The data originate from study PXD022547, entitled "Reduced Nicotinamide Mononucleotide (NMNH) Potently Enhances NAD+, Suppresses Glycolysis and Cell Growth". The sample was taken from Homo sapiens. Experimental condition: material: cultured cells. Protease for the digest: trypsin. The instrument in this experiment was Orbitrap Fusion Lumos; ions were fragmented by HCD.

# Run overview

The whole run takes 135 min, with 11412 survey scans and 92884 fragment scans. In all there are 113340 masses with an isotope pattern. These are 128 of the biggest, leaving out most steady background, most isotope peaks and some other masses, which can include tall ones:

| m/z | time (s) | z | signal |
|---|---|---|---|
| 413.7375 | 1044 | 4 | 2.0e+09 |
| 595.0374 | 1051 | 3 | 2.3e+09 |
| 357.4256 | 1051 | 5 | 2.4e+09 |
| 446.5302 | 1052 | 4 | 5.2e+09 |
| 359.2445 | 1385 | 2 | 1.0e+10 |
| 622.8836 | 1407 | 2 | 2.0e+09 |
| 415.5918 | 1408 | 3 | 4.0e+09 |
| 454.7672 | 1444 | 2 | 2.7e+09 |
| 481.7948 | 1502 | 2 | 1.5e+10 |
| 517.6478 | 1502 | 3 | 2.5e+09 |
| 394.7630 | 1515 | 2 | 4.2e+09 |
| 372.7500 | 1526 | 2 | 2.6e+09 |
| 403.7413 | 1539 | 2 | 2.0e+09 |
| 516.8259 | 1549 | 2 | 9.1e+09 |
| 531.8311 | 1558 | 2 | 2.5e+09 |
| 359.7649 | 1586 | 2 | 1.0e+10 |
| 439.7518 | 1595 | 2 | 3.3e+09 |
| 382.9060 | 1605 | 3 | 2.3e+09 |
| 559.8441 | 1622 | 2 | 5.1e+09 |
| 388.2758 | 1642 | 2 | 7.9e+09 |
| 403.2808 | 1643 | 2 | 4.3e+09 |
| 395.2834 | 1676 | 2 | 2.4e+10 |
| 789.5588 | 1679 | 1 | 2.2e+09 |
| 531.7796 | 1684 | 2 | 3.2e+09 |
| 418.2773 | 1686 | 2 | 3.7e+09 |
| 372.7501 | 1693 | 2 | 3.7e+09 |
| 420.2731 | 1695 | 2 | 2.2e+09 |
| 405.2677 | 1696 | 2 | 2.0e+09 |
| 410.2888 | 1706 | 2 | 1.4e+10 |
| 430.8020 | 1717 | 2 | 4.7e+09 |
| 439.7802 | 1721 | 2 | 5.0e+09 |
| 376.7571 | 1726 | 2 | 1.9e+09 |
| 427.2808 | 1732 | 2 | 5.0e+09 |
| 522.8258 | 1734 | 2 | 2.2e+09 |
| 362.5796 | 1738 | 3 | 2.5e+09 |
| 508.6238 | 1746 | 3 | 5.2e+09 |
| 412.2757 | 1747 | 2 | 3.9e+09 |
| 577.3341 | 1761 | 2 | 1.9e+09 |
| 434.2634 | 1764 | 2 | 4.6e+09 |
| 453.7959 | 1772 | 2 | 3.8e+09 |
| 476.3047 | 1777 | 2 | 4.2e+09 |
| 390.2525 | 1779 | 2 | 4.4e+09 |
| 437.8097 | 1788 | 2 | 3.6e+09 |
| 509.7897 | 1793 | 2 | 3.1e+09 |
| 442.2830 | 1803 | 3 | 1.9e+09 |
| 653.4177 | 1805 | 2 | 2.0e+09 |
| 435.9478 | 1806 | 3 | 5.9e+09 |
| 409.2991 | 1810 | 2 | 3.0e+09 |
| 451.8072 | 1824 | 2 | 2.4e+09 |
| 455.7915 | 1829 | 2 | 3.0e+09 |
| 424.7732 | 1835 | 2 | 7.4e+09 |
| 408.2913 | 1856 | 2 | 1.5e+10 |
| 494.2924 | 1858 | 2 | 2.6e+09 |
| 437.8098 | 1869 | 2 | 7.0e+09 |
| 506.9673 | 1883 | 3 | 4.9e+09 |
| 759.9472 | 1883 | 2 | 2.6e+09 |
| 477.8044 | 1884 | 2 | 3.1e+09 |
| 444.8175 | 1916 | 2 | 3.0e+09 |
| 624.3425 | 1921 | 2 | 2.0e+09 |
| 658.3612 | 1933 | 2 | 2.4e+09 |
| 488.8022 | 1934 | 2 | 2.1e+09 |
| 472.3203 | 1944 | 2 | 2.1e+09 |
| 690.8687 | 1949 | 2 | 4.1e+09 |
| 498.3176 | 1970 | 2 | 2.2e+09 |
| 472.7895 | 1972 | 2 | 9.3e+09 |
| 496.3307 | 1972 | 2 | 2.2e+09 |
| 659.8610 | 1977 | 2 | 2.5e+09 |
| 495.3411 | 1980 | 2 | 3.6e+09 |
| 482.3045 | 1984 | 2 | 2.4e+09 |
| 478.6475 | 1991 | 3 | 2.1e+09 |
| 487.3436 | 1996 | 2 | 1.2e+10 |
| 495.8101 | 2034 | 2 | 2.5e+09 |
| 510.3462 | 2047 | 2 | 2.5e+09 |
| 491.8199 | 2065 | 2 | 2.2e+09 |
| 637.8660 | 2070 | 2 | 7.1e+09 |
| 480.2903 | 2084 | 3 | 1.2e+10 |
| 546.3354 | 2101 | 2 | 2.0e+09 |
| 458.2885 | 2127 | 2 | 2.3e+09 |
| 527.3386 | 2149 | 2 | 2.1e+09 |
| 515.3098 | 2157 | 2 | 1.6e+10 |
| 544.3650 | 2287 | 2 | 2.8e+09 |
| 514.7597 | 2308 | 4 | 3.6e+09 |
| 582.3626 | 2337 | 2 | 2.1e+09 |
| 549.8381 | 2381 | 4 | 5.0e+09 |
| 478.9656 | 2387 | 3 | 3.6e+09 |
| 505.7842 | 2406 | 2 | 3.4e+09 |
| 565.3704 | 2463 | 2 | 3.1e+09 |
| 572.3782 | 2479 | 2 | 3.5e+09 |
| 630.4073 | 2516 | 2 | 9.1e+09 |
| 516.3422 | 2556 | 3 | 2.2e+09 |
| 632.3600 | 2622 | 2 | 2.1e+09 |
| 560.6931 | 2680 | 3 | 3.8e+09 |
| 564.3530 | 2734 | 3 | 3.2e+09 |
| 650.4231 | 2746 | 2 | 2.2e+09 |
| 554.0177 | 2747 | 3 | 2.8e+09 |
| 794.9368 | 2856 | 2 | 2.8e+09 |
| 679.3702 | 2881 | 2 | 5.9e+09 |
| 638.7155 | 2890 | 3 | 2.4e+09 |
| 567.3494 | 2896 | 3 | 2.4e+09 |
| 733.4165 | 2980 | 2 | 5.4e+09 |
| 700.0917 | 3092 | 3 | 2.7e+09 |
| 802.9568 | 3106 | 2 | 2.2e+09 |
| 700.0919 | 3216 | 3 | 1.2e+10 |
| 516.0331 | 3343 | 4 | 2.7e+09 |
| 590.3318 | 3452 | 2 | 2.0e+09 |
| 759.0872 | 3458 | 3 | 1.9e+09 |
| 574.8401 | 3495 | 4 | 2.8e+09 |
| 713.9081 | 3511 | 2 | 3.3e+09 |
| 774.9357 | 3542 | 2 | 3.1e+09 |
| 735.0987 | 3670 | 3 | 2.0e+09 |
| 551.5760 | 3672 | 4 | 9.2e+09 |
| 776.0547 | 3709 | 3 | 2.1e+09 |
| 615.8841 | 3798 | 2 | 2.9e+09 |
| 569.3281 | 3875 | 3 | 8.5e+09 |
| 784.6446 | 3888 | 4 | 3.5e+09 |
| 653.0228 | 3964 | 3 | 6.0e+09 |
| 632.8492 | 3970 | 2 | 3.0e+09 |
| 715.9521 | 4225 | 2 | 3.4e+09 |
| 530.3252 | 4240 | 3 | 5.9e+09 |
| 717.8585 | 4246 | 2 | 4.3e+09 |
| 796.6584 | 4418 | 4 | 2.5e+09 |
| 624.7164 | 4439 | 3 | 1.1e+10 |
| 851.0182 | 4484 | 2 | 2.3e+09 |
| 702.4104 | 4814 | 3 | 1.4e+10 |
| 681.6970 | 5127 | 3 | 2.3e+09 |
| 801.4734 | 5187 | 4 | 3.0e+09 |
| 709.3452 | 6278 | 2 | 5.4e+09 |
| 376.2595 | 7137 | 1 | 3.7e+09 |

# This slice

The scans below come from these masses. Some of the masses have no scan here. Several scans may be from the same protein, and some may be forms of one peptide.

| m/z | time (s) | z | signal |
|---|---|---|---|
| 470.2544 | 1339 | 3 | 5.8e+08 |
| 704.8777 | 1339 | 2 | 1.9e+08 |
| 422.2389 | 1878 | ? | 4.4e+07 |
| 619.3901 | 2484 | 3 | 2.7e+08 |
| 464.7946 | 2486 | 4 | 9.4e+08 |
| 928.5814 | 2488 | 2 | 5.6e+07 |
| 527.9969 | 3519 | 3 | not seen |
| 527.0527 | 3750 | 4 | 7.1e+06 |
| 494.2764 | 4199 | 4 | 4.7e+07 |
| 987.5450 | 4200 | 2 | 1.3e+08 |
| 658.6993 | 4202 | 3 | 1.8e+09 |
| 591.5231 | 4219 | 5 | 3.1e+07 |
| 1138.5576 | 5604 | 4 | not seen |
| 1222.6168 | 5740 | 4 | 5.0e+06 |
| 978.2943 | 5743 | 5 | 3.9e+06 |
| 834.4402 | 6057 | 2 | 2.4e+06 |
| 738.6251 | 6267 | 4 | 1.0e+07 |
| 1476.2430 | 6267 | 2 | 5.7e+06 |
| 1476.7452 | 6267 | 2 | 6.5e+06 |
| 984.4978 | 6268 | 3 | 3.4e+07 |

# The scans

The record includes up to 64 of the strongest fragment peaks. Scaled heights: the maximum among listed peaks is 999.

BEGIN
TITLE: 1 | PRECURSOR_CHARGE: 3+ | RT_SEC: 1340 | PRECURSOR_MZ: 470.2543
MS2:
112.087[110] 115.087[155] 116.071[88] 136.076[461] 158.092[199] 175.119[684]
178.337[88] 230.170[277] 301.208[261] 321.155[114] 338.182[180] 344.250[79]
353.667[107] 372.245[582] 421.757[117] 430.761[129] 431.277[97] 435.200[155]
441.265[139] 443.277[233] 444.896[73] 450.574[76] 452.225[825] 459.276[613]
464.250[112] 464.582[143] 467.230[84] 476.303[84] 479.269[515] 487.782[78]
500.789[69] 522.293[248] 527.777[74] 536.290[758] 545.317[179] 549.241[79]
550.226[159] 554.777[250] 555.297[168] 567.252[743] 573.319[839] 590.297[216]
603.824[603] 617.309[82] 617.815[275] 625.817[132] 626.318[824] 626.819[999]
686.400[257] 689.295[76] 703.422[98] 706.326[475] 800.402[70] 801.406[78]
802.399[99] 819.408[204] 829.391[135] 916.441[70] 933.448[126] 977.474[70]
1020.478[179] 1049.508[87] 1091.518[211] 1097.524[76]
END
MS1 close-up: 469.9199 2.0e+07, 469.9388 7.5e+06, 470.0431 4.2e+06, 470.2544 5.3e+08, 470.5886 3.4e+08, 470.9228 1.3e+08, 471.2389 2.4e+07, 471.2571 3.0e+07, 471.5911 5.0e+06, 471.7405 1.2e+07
Assigned peaks: y1 +R at 175.119, y2 +Y at 338.182, y3 +N at 452.225, y4 +D at 567.252, y9 2+ at 554.777, b1 +(tmt)-A at 301.208, b2 +A at 372.245, b3 +S at 459.276, b4 +N at 573.319, b5 +L at 686.400, b6 2+ +R at 421.757, b7 2+ +D at 479.269, b8 2+ +N at 536.290, y1-NH3 at 158.092, y2-NH3 at 321.155, y3-NH3 at 435.200, y4-H2O at 549.241, y4-NH3 at 550.226, y5-NH3 at 706.326, y5-NH3 2+ at 353.667, y6-NH3 at 819.408, y7-NH3 at 933.448, y7-NH3 2+ at 467.230, y8-NH3 at 1020.478, y9-NH3 at 1091.518, b3-H2O at 441.265, b8-NH3 2+ at 527.777, a2 at 344.250, a3 at 431.277, parent-H2O 3+ at 464.250, parent-NH3 3+ at 464.582, R-NH3 immonium at 112.087, Y immonium at 136.076, cleaved tag at 230.170
Sequences that fit:
1) (tmt)-AASNLRDNYR (99%)

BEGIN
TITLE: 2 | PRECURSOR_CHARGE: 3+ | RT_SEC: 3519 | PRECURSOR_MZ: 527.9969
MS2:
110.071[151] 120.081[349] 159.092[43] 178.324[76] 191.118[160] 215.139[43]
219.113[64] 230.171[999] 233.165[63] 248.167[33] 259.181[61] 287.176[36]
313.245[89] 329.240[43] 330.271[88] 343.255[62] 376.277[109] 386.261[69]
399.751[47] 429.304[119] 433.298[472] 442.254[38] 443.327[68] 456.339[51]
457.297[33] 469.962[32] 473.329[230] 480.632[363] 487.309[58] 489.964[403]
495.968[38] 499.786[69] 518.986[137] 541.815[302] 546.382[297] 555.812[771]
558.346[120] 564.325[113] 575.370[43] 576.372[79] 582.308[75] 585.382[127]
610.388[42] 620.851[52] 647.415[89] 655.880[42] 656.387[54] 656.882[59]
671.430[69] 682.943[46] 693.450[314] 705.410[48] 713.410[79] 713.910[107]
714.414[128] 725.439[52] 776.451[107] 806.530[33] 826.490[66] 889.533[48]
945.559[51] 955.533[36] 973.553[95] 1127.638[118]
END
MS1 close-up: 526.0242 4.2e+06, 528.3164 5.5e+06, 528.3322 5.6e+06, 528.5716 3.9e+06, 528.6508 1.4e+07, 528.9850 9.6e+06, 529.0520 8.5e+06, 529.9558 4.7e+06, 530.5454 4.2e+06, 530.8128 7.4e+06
Assigned peaks: y1 +K(tmt) at 376.277, y2 +G at 433.298, y3 +L at 546.382, y4 +F at 693.450, y5 +L at 806.530, b2 +AF at 219.113, b4 +AK(tmt) at 647.415, b5 +E at 776.451, b6 +L at 889.533, a2 at 191.118, int AK(tmt)E at 558.346, int FAK(tmt) at 576.372, int AK(tmt)EL at 671.430, int FAK(tmt)E at 705.410, F immonium at 120.081, cleaved tag at 230.171
Sequences that fit:
1) AFAK(tmt)ELFLGK(tmt) (98%)

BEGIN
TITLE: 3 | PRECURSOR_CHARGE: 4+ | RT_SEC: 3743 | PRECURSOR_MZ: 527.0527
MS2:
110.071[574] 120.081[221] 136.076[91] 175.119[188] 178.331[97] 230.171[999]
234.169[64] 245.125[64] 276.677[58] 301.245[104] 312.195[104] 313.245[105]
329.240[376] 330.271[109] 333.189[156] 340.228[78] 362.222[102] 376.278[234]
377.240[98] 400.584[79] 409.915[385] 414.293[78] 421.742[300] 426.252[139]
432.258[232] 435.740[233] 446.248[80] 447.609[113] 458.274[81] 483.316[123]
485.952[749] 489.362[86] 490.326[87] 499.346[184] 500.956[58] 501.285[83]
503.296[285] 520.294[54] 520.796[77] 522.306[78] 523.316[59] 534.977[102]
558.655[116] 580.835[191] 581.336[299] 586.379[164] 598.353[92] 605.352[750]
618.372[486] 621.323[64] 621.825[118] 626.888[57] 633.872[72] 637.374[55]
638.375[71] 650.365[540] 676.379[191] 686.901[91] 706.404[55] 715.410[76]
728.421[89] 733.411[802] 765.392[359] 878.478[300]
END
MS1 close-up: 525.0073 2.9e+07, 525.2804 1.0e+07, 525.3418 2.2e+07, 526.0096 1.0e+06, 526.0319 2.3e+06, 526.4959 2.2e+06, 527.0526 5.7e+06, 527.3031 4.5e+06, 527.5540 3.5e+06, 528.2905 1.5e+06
Assigned peaks: y1 +R at 175.119, y3 +AS at 333.189, y4 +V at 432.258, y5 +A at 503.296, y6 +F at 650.365, y7 +N(deam) at 765.392, y8 +L at 878.478, y9 2+ +K(tmt) at 618.372, y10 2+ +H at 686.901, y10 3+ at 458.274, y11 2+ +G at 715.410, y12 3+ +A at 500.956, b1 +(tmt)-F at 377.240, b2 +L at 490.326, b3 +D at 605.352, b5 +AG at 733.411, b6 2+ +H at 435.740, b7 3+ +K(tmt) at 409.915, b8 3+ +L at 447.609, b9 2+ +N(deam) at 728.421, b9 3+ at 485.952, b10 3+ +F at 534.977, b11 3+ +A at 558.655, y2-NH3 at 245.125, y11-H2O 2+ at 706.404, int K(tmt)LN(deam) at 586.379, H immonium at 110.071, F immonium at 120.081, cleaved tag at 230.171
Sequences that fit:
1) (tmt)-FLDAGHK(tmt)LN(deam)FAVASR (99%)

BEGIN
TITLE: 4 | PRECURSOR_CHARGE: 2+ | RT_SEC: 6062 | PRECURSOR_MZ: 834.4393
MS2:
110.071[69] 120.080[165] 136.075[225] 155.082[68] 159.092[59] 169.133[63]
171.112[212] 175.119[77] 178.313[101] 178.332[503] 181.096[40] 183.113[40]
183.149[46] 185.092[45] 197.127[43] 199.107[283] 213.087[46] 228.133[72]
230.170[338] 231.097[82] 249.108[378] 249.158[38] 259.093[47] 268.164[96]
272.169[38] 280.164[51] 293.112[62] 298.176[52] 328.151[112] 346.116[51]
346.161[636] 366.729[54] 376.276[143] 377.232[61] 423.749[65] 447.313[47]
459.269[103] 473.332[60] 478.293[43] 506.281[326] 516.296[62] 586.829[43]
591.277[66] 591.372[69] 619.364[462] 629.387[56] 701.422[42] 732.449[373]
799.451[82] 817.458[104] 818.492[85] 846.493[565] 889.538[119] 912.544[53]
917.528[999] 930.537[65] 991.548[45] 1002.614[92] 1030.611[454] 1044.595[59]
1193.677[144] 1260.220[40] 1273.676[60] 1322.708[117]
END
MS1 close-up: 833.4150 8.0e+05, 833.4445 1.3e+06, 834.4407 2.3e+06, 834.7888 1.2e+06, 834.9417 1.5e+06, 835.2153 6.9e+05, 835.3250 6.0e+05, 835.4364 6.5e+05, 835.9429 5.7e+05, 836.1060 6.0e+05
Assigned peaks: y2 +TE at 249.108, y3 +P at 346.161, b2 +(tmt)-FE at 506.281, b3 +I at 619.364, b4 +I at 732.449, b5 +N at 846.493, b6 +A at 917.528, b7 +I at 1030.611, b8 +Y at 1193.677, b9 +E at 1322.708, y2-H2O at 231.097, y3-H2O at 328.151, a3 at 591.372, a5 at 818.492, a6 at 889.538, a7 at 1002.614, int PT-CO at 171.112, int PT-H2O at 181.096, int PT at 199.107, int IN at 228.133, int YE at 293.112, F immonium at 120.080, Y immonium at 136.075, cleaved tag at 230.170
Sequences that fit:
1) (tmt)-FEIINAIYEPTE (99%)

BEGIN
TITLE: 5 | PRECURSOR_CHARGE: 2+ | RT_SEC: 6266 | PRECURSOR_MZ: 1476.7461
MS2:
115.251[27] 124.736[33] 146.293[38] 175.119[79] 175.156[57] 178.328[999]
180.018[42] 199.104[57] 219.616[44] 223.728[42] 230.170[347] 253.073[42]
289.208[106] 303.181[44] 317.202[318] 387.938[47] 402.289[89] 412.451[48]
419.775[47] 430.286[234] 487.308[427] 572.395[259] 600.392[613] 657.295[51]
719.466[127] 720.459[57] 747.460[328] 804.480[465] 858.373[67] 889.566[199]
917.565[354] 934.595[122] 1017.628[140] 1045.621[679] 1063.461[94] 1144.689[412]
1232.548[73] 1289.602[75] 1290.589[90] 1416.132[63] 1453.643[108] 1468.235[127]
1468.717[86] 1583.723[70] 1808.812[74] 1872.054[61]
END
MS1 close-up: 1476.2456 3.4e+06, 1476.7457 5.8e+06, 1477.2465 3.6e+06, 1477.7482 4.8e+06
Assigned peaks: y1 +R at 175.119, y5 at 657.295, y7 +SN at 858.373, y12 at 1289.602, b1 +(tmt)-S at 317.202, b2 +L at 430.286, b3 +G at 487.308, b4 +L at 600.392, b5 +F at 747.460, b6 +G at 804.480, b7 +L at 917.565, b8 +Q at 1045.621, b9 +V at 1144.689, a1 at 289.208, a2 at 402.289, a4 at 572.395, a5 at 719.466, a7 at 889.566, a8 at 1017.628, cleaved tag at 230.170
Sequences that fit:
1) (tmt)-SLGLFGLQVPEEYGGLGFSNTMYSR as its M+1 isotope (98%)

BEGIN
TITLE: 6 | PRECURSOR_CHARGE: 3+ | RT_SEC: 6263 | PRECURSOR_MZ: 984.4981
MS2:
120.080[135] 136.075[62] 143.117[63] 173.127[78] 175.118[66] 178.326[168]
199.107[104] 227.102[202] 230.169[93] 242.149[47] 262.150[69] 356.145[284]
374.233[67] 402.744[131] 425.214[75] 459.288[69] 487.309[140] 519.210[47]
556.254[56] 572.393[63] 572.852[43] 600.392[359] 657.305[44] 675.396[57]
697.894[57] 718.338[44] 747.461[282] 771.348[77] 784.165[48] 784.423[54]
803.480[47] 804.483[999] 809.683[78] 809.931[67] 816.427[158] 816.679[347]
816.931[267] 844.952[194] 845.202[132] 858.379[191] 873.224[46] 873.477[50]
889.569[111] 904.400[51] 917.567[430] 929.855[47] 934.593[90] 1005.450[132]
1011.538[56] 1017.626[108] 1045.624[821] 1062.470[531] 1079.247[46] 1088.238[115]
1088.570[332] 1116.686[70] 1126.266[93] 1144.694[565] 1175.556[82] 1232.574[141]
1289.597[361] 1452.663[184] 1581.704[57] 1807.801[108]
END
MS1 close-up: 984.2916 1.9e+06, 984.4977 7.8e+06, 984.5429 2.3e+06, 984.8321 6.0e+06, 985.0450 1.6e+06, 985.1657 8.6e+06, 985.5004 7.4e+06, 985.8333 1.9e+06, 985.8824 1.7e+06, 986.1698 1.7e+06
Assigned peaks: y1 +R at 175.118, y2 +S at 262.150, y3 +Y at 425.214, y4 +M at 556.254, y5 +T at 657.305, y6 +N at 771.348, y7 +S at 858.379, y8 +F at 1005.450, y9 +G at 1062.470, y10 +L at 1175.556, y11 +G at 1232.574, y12 +G at 1289.597, y13 +Y at 1452.663, y14 +E at 1581.704, y16 +PE at 1807.801, y16 2+ at 904.400, b3 +(tmt)-SLG at 487.309, b4 +L at 600.392, b5 +F at 747.461, b6 +G at 804.483, b7 +L at 917.567, b8 +Q at 1045.624, b9 +V at 1144.694, a7 at 889.569, a8 at 1017.626, int PE-CO at 199.107, int PE at 227.102, int LQ at 242.149, int PEE at 356.145, int PEEY at 519.210, F immonium at 120.080, Y immonium at 136.075, cleaved tag at 230.169
Sequences that fit:
1) (tmt)-SLGLFGLQVPEEYGGLGFSNTMYSR (99%)

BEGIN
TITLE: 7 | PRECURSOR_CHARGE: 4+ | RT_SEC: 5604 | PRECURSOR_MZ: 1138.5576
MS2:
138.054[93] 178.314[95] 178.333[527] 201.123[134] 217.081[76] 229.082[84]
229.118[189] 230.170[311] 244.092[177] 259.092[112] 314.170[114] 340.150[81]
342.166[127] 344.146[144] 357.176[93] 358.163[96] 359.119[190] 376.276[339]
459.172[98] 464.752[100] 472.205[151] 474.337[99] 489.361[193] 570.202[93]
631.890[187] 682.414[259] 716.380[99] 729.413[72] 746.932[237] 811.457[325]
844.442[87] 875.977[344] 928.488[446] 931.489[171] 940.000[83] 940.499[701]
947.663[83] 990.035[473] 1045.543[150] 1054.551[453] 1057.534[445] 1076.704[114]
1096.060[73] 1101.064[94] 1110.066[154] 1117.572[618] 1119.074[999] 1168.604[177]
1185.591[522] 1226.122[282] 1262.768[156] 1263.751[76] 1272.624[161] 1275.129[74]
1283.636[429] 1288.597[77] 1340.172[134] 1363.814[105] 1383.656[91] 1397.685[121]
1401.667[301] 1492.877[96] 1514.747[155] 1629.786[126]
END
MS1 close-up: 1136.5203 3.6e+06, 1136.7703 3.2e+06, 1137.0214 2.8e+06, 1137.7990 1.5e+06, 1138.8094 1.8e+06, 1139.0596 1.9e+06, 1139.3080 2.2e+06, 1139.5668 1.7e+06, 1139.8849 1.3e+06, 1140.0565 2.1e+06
Assigned peaks: y1 +K(tmt) at 376.276, y2 +L at 489.361, y4 +TK(tmt) at 947.663, y4 2+ at 474.337, y5 +E at 1076.704, y7 +GE at 1262.768, y7 2+ at 631.890, y8 +T at 1363.814, y8 2+ at 682.414, y9 +E at 1492.877, y9 2+ at 746.932, y10 2+ +E at 811.457, y11 2+ +E at 875.977, y12 2+ +E at 940.499, y13 2+ +V at 990.035, y14 2+ +E at 1054.551, y15 2+ +E at 1119.074, y16 2+ +V at 1168.604, y17 2+ +D at 1226.122, y18 2+ +D at 1283.636, y19 2+ +L at 1340.172, y20 2+ +D at 1397.685, b2 +(ac)-AD at 229.082, b3 +I at 342.166, b6 +DNK(tmt) at 928.488, b6 2+ at 464.752, b7 +E at 1057.534, b8 +Q at 1185.591, b9 +S at 1272.624, b10 +E at 1401.667, b11 +L at 1514.747, b12 +D at 1629.786, y12-H2O 2+ at 931.489, y14-H2O 2+ at 1045.543, y15-H2O 2+ at 1110.066, y18-NH3 2+ at 1275.129, b10-H2O at 1383.656, a3 at 314.170, int DI-CO at 201.123, int SE at 217.081, int DI at 229.118, int DQ at 244.092, int EE at 259.092, int ELD-H2O at 340.150, int DID at 344.146, int LDQ at 357.176, int ELD at 358.163, int DQD at 359.119, int DLDD at 459.172, int LDQD at 472.205, int DNK(tmt)E at 716.380, int NK(tmt)EQ at 729.413, cleaved tag at 230.170
Sequences that fit:
1) (ac)-ADIDNK(tmt)EQSELDQDLDDVEEVEEEETGEETK(tmt)LK(tmt) (99%)

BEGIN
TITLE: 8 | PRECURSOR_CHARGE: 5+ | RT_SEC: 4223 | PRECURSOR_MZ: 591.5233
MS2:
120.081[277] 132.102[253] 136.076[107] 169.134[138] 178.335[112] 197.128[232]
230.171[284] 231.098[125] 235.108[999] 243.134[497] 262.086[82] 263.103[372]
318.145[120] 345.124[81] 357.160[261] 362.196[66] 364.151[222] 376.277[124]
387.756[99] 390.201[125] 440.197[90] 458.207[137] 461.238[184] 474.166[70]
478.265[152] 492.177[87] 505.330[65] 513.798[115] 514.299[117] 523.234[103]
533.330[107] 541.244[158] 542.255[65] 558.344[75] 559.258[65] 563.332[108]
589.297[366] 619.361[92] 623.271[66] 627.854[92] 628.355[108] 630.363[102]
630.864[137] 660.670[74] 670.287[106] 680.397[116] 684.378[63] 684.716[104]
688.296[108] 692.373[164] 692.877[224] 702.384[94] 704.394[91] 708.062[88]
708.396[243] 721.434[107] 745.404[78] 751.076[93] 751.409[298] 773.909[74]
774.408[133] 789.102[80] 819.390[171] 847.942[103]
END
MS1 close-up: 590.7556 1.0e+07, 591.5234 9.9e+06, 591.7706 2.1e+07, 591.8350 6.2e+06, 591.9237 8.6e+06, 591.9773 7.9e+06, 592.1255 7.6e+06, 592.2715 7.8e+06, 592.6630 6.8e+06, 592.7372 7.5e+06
Assigned peaks: y1 +K(tmt) at 376.277, y4 2+ +LER at 387.756, y6 2+ +HD at 513.798, y7 2+ +V at 563.332, y8 2+ +E at 627.854, y9 2+ +E at 692.373, y10 2+ +Y at 773.909, y12 3+ +K(tmt)F at 684.378, y13 3+ +A at 708.062, y14 3+ +E at 751.076, b1 +(tmt)-C(cam) at 390.201, b2 +A at 461.238, b3 +Q at 589.297, b4 +I at 702.384, b7 2+ +EAK(tmt) at 630.363, int EAK(tmt) at 558.344, F immonium at 120.081, Y immonium at 136.076, cleaved tag at 230.171, y6 2+ 13C at 514.299, y8 2+ 13C at 628.355, b7 2+ 13C at 630.864, y12 3+ 13C at 684.716, y9 2+ 13C at 692.877, y13 3+ 13C at 708.396, y14 3+ 13C at 751.409, y10 2+ 13C at 774.408
Sequences that fit:
1) (tmt)-C(cam)AQIEAK(tmt)FYEEVHDLERK(tmt) as its M+1 isotope (99%)

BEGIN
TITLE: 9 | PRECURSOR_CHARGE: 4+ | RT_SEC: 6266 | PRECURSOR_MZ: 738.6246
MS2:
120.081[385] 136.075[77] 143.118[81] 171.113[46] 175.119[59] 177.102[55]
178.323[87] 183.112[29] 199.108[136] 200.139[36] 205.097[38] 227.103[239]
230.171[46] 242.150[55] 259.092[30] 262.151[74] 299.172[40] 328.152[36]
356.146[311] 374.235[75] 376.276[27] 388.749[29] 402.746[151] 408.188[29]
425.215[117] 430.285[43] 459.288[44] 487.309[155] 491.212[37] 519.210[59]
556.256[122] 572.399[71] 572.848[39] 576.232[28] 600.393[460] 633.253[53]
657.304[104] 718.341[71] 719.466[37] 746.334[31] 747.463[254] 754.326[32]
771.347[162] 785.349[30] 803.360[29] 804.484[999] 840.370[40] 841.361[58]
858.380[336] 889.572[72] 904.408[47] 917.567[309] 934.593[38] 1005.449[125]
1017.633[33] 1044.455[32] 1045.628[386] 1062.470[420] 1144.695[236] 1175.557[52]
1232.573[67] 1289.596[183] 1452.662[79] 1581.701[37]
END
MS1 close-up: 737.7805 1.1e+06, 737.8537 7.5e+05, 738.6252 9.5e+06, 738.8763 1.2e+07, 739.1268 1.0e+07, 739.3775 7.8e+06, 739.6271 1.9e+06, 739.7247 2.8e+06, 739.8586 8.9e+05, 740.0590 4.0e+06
The same neutral mass as scan 6, in a different charge state and at about the same time. The peaks in common include scan 6's y8, y9, y10, y11, y12, y13, y14 and y16 2+.
Assigned peaks: y1 +R at 175.119, y2 +S at 262.151, y3 +Y at 425.215, y4 +M at 556.256, y5 +T at 657.304, y6 +N at 771.347, y7 +S at 858.380, y8 +F at 1005.449, y9 +G at 1062.470, y10 +L at 1175.557, y11 +G at 1232.573, y12 +G at 1289.596, y13 +Y at 1452.662, y14 +E at 1581.701, y16 2+ +PE at 904.408, b2 +(tmt)-SL at 430.285, b3 +G at 487.309, b4 +L at 600.393, b5 +F at 747.463, b6 +G at 804.484, b7 +L at 917.567, b8 +Q at 1045.628, b9 +V at 1144.695, y3-NH3 at 408.188, y6-NH3 at 754.326, y7-H2O at 840.370, y7-NH3 at 841.361, y9-H2O at 1044.455, a4 at 572.399, a5 at 719.466, a7 at 889.572, a8 at 1017.633, int LG-CO at 143.118, int LG at 171.113, int FG-CO at 177.102, int PE-CO at 199.108, int FG at 205.097, int PE at 227.103, int LQ at 242.150, int EE at 259.092, int GLQ at 299.172, int PEE at 356.146, int PEEY at 519.210, int PEEYG at 576.232, int PEEYGG at 633.253, F immonium at 120.081, Y immonium at 136.075, cleaved tag at 230.171
Sequences that fit:
1) (tmt)-SLGLFGLQVPEEYGGLGFSNTMYSR (99%)

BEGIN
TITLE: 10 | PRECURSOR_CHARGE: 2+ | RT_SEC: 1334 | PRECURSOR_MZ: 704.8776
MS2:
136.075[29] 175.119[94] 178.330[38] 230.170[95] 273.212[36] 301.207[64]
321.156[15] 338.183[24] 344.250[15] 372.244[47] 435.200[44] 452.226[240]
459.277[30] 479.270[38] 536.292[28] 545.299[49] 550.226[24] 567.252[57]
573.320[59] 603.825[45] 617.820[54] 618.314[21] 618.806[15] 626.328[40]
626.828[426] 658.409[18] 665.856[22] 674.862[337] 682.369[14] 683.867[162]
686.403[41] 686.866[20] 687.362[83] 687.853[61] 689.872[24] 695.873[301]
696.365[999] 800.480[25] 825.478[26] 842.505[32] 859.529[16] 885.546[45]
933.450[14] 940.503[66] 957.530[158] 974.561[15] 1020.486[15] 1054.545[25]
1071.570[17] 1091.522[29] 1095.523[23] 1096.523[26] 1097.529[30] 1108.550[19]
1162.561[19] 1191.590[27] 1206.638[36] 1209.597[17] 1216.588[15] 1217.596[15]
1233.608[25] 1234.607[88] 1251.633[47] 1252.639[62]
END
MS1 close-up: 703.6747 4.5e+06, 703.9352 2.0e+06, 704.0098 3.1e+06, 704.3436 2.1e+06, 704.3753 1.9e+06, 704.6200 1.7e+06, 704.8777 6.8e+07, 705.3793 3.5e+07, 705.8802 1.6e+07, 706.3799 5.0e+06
Same neutral mass as scan 1, in a different charge state and at about the same time. The peaks in common include scan 1's b4, b5, b7 2+, b8 2+, y1, y2, y3 and y4.
Assigned peaks: y1 +R at 175.119, y2 +Y at 338.183, y3 +N at 452.226, y4 +D at 567.252, y9 at 1108.550, b1 +(tmt)-A at 301.207, b2 +A at 372.244, b3 +S at 459.277, b4 +N at 573.320, b5 +L at 686.403, b6 +R at 842.505, b7 +D at 957.530, b7 2+ at 479.270, b8 +N at 1071.570, b8 2+ at 536.292, b9 2+ +Y at 617.820, y2-NH3 at 321.156, y3-NH3 at 435.200, y4-NH3 at 550.226, y7-NH3 at 933.450, y8-NH3 at 1020.486, y9-NH3 at 1091.522, b6-NH3 at 825.478, b7-NH3 at 940.503, b8-NH3 at 1054.545, a1 at 273.212, a2 at 344.250, a5 at 658.409, parent-H2O 2+ at 695.873, parent-NH3 2+ at 696.365, Y immonium at 136.075, cleaved tag at 230.170
Sequences that fit:
1) (tmt)-AASNLRDNYR (99%)

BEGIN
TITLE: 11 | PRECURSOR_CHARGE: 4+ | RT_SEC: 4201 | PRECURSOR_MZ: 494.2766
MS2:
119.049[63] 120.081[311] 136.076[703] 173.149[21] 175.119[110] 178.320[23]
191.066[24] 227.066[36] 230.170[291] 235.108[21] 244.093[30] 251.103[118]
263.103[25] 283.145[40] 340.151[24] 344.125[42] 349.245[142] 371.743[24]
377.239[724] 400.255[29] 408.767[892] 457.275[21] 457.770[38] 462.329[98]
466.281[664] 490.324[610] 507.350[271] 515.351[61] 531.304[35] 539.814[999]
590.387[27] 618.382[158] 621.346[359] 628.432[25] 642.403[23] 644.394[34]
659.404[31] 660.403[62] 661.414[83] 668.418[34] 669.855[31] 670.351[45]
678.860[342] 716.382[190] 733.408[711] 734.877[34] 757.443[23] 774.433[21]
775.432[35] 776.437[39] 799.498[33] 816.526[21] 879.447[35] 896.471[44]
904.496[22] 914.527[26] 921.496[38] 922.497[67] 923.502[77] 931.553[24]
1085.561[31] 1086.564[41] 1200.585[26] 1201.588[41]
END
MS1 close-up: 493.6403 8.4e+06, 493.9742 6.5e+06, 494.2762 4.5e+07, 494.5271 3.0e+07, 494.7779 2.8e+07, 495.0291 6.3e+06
Assigned peaks: y1 +R at 175.119, y5 at 816.526, y5 2+ at 408.767, y6 +D at 931.553, y6 2+ at 466.281, y7 2+ +F at 539.814, y8 2+ +Y at 621.346, y9 2+ +D at 678.860, b1 +(tmt)-F at 377.239, b2 +L at 490.324, b3 +Q at 618.382, b4 +D at 733.408, b5 +Y at 896.471, y2-NH3 at 515.351, y3-NH3 at 628.432, y4-NH3 2+ at 371.743, y5-NH3 at 799.498, y5-NH3 2+ at 400.255, y6-NH3 at 914.527, y6-H2O 2+ at 457.275, y6-NH3 2+ at 457.770, y7-NH3 2+ at 531.304, y9-H2O 2+ at 669.855, y9-NH3 2+ at 670.351, b4-NH3 at 716.382, b5-NH3 at 879.447, a1 at 349.245, a2 at 462.329, a3 at 590.387, int FD-CO at 235.108, int QD at 244.093, int FD at 263.103, F immonium at 120.081, Y immonium at 136.076, cleaved tag at 230.170
Sequences that fit:
1) (tmt)-FLQDYFDGNLK(tmt)R (99%)

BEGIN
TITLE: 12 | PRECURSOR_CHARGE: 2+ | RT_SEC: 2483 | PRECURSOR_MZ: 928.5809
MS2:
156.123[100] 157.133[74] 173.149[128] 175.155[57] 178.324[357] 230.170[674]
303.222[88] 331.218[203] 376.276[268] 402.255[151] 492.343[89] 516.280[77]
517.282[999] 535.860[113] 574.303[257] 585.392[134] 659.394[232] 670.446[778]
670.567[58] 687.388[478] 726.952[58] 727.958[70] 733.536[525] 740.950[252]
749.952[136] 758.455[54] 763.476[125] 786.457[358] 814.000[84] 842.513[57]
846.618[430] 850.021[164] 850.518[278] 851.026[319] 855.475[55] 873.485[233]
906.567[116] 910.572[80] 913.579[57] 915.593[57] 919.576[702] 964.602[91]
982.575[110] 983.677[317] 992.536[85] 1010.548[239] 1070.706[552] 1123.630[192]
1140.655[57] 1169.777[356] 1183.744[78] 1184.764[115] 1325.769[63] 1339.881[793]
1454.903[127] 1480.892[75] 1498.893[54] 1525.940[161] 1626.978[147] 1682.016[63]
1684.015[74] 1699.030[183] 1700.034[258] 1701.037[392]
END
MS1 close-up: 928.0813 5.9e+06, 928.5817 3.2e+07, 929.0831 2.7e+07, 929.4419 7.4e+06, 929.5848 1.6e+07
Assigned peaks: y1 +K(tmt) at 376.276, y2 +K(tmt) at 733.536, y3 +L at 846.618, y4 +H at 983.677, y5 +S at 1070.706, y5 2+ at 535.860, y6 +V at 1169.777, y6 2+ at 585.392, y8 +GI at 1339.881, y8 2+ at 670.446, y9 +D at 1454.903, y9 2+ at 727.958, y10 +A at 1525.940, y10 2+ at 763.476, b1 +(tmt)-T at 331.218, b2 +A at 402.255, b3 +D at 517.282, b4 +G at 574.303, b5 +I at 687.388, b6 +V at 786.457, b7 +S at 873.485, b8 +H at 1010.548, b9 +L at 1123.630, b10 +K(tmt) at 1480.892, b10 2+ at 740.950, b7-H2O at 855.475, b8-H2O at 992.536, a1 at 303.222, a5 at 659.394, parent-H2O 2+ at 919.576, cleaved tag at 230.170
Sequences that fit:
1) (tmt)-TADGIVSHLK(tmt)K(tmt) (99%)

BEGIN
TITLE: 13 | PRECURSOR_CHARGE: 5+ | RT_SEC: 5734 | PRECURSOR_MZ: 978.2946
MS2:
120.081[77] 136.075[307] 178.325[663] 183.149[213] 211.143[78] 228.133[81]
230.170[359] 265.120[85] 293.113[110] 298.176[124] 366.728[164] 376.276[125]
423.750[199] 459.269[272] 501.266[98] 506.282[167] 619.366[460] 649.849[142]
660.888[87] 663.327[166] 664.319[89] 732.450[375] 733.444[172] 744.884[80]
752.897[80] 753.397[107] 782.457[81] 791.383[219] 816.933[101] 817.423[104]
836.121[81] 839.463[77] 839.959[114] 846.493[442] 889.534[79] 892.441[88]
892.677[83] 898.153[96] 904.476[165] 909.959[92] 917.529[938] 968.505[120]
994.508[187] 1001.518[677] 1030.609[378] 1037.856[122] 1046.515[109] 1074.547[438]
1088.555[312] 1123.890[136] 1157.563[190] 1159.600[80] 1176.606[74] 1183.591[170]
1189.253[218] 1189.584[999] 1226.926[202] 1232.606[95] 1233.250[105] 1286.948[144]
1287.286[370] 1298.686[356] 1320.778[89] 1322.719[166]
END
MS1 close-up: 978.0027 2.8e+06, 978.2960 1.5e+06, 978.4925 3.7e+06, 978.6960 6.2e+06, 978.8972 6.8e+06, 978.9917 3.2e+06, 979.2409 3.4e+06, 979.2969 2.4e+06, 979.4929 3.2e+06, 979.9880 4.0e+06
Against scan 4, the neutral mass is about 3219.57 Da heavier. The peaks in common include that scan's b2, b3, b4, b5, b6, b7 and b9.
Assigned peaks: y1 +K(tmt) at 376.276, y7 at 1320.778, y7 2+ at 660.888, y10 2+ +DEI at 839.463, y12 2+ +EE at 968.505, y14 2+ +PD at 1074.547, y23 3+ at 1189.253, b2 +(tmt)-FE at 506.282, b3 +I at 619.366, b4 +I at 732.450, b5 +N at 846.493, b6 +A at 917.529, b7 +I at 1030.609, b9 +YE at 1322.719, a6 at 889.534, F immonium at 120.081, Y immonium at 136.075, cleaved tag at 230.170, y10 2+ 13C at 839.959
Sequences that fit:
1) (tmt)-FEIINAIYEPTEEEC(cam)EWK(tmt)PDEEDEISEELK(tmt)EK(tmt) (90%)

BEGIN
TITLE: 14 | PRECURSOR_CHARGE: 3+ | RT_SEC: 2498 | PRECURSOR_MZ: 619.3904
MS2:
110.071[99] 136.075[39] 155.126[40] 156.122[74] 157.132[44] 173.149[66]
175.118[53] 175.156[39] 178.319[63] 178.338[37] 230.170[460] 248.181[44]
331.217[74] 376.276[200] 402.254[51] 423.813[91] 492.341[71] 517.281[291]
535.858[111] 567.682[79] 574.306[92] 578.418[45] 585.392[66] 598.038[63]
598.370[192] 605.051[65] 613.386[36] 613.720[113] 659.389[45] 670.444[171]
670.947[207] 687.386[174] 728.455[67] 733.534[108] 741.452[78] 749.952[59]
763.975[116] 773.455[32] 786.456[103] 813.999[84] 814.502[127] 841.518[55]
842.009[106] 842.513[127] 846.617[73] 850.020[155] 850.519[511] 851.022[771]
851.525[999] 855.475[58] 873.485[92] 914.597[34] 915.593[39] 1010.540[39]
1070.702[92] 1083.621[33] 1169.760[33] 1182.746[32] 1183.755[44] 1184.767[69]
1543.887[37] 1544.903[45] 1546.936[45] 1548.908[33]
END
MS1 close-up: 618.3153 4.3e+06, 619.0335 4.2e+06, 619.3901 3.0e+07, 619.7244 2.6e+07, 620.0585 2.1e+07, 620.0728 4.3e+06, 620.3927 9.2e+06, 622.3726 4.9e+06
Same neutral mass as scan 12, at another charge and at about the same time. The peaks in common include that scan's b8, y1, y2, y3, y5, y5 2+, y6 2+ and y8 2+.
Assigned peaks: y1 +K(tmt) at 376.276, y2 +K(tmt) at 733.534, y3 +L at 846.617, y3 2+ at 423.813, y4 2+ +H at 492.341, y5 +S at 1070.702, y5 2+ at 535.858, y6 2+ +V at 585.392, y8 2+ +GI at 670.444, b1 +(tmt)-T at 331.217, b2 +A at 402.254, b3 +D at 517.281, b4 +G at 574.306, b5 +I at 687.386, b6 +V at 786.456, b7 +S at 873.485, b8 +H at 1010.540, b7-H2O at 855.475, a5 at 659.389, parent-H2O 3+ at 613.386, parent-NH3 3+ at 613.720, H immonium at 110.071, cleaved tag at 230.170, y8 2+ 13C at 670.947
Sequences that fit:
1) (tmt)-TADGIVSHLK(tmt)K(tmt) (99%)

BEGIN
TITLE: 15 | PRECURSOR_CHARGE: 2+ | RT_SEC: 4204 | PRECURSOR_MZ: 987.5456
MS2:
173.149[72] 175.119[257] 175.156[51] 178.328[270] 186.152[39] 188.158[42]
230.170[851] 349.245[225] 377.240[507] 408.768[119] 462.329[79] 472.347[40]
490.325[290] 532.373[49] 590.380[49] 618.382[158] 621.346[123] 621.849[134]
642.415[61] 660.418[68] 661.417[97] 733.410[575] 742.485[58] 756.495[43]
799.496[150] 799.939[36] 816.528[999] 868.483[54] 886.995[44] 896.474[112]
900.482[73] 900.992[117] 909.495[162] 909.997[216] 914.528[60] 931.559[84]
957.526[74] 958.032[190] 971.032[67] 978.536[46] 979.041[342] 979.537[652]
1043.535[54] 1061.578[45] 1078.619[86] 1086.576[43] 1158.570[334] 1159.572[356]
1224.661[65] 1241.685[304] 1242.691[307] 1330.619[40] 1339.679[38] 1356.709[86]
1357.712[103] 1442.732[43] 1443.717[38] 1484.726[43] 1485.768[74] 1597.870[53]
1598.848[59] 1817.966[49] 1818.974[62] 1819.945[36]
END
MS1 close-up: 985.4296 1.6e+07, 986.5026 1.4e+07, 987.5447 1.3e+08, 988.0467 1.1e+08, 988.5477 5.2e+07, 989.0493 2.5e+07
Same neutral mass as scan 11, at another charge and at about the same time. The peaks in common include scan 11's b2, b3, b4, b5, y1, y5, y6 and y8 2+.
Assigned peaks: y1 +R at 175.119, y2 +K(tmt) at 532.373, y5 +GNL at 816.528, y6 +D at 931.559, y7 +F at 1078.619, y8 +Y at 1241.685, y8 2+ at 621.346, y9 +D at 1356.709, y11 +LQ at 1597.870, b1 +(tmt)-F at 377.240, b2 +L at 490.325, b3 +Q at 618.382, b4 +D at 733.410, b5 +Y at 896.474, b6 +F at 1043.535, b7 +D at 1158.570, b10 +GNL at 1442.732, b11 2+ +K(tmt) at 900.482, y4-NH3 at 742.485, y5-NH3 at 799.496, y6-NH3 at 914.528, y7-NH3 at 1061.578, y8-NH3 at 1224.661, y9-NH3 at 1339.679, a1 at 349.245, a2 at 462.329, a3 at 590.380, a5 at 868.483, parent-H2O 2+ at 978.536, parent-NH3 2+ at 979.041, int GNLK(tmt) at 642.415, cleaved tag at 230.170, y8 2+ 13C at 621.849, b11 2+ 13C at 900.992, parent-NH3 2+ 13C at 979.537, b7 13C at 1159.572, y8 13C at 1242.691, y9 13C at 1357.712
Sequences that fit:
1) (tmt)-FLQDYFDGNLK(tmt)R (99%)

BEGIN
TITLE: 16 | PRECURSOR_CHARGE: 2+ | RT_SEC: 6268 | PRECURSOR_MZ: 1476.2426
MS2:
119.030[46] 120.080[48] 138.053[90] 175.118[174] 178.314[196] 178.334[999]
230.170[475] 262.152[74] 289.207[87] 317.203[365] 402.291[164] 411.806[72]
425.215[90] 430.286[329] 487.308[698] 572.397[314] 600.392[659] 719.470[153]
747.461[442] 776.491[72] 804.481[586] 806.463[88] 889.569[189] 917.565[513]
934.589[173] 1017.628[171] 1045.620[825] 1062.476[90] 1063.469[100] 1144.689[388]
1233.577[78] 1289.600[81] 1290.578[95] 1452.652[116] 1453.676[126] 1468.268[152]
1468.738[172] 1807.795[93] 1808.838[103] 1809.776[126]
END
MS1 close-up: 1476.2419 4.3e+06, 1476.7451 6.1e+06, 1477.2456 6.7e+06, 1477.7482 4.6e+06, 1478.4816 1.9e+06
The same neutral mass as scan 9, at another charge and at about the same time. The peaks in common include that scan's b8, b9, y1, y2, y3, y9, y12 and y13.
Assigned peaks: y1 +R at 175.118, y2 +S at 262.152, y3 +Y at 425.215, y9 at 1062.476, y12 +GGL at 1289.600, y13 +Y at 1452.652, y16 +PEE at 1807.795, b1 +(tmt)-S at 317.203, b2 +L at 430.286, b3 +G at 487.308, b4 +L at 600.392, b5 +F at 747.461, b6 +G at 804.481, b7 +L at 917.565, b8 +Q at 1045.620, b9 +V at 1144.689, a1 at 289.207, a2 at 402.291, a4 at 572.397, a5 at 719.470, a6 at 776.491, a7 at 889.569, a8 at 1017.628, F immonium at 120.080, cleaved tag at 230.170
Sequences that fit:
1) (tmt)-SLGLFGLQVPEEYGGLGFSNTMYSR (99%)

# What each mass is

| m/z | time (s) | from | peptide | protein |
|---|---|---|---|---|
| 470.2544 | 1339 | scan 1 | (tmt)-AASNLRDNYR | PDIA3 |
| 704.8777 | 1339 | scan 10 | (tmt)-AASNLRDNYR | PDIA3 |
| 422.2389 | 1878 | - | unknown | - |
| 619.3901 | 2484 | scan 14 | (tmt)-TADGIVSHLK(tmt)K(tmt) | PDIA3 |
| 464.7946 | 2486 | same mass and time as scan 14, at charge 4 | (tmt)-TADGIVSHLK(tmt)K(tmt) | PDIA3 |
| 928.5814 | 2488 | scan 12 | (tmt)-TADGIVSHLK(tmt)K(tmt) | PDIA3 |
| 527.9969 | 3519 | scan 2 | AFAK(tmt)ELFLGK(tmt) | ACAD9 |
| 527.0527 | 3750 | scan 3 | (tmt)-FLDAGHK(tmt)LN(deam)FAVASR | PDIA3 |
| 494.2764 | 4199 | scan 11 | (tmt)-FLQDYFDGNLK(tmt)R | PDIA3 |
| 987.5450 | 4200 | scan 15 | (tmt)-FLQDYFDGNLK(tmt)R | PDIA3 |
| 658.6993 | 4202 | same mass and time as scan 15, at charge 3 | (tmt)-FLQDYFDGNLK(tmt)R | PDIA3 |
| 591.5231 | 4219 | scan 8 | (tmt)-C(cam)AQIEAK(tmt)FYEEVHDLERK(tmt) as its M+1 isotope | NAP1L1 |
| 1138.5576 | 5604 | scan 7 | (ac)-ADIDNK(tmt)EQSELDQDLDDVEEVEEEETGEETK(tmt)LK(tmt) | NAP1L1 |
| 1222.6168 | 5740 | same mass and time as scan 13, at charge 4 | (tmt)-FEIINAIYEPTEEEC(cam)EWK(tmt)PDEEDEISEELK(tmt)EK(tmt) | NAP1L1 |
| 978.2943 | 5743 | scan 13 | (tmt)-FEIINAIYEPTEEEC(cam)EWK(tmt)PDEEDEISEELK(tmt)EK(tmt) | NAP1L1 |
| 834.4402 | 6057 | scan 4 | (tmt)-FEIINAIYEPTE | NAP1L1 |
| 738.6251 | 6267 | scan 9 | (tmt)-SLGLFGLQVPEEYGGLGFSNTMYSR | ACAD9 |
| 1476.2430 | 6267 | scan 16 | (tmt)-SLGLFGLQVPEEYGGLGFSNTMYSR | ACAD9 |
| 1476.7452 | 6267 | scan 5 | (tmt)-SLGLFGLQVPEEYGGLGFSNTMYSR as its M+1 isotope | ACAD9 |
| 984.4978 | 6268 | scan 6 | (tmt)-SLGLFGLQVPEEYGGLGFSNTMYSR | ACAD9 |

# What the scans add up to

- Scans 1, 3, 10, 11, 12, 14 and 15: 4 peptides of Protein disulfide-isomerase A3 (PDIA3, P30101). These scans cover residues 120-130, 174-183, 290-304 and 352-363 of its 505 residues.
- Scans 2, 5, 6, 9 and 16: 2 peptides of Complex I assembly factor ACAD9, mitochondrial (ACAD9, Q9H845). These scans cover residues 38-47 and 103-127 of its 621 residues.
- Scans 4, 7, 8 and 13: 4 peptides of Nucleosome assembly protein 1-like 1 (NAP1L1, P55209). These scans cover residues 2-34, 88-105 and 118-149 of its 391 residues.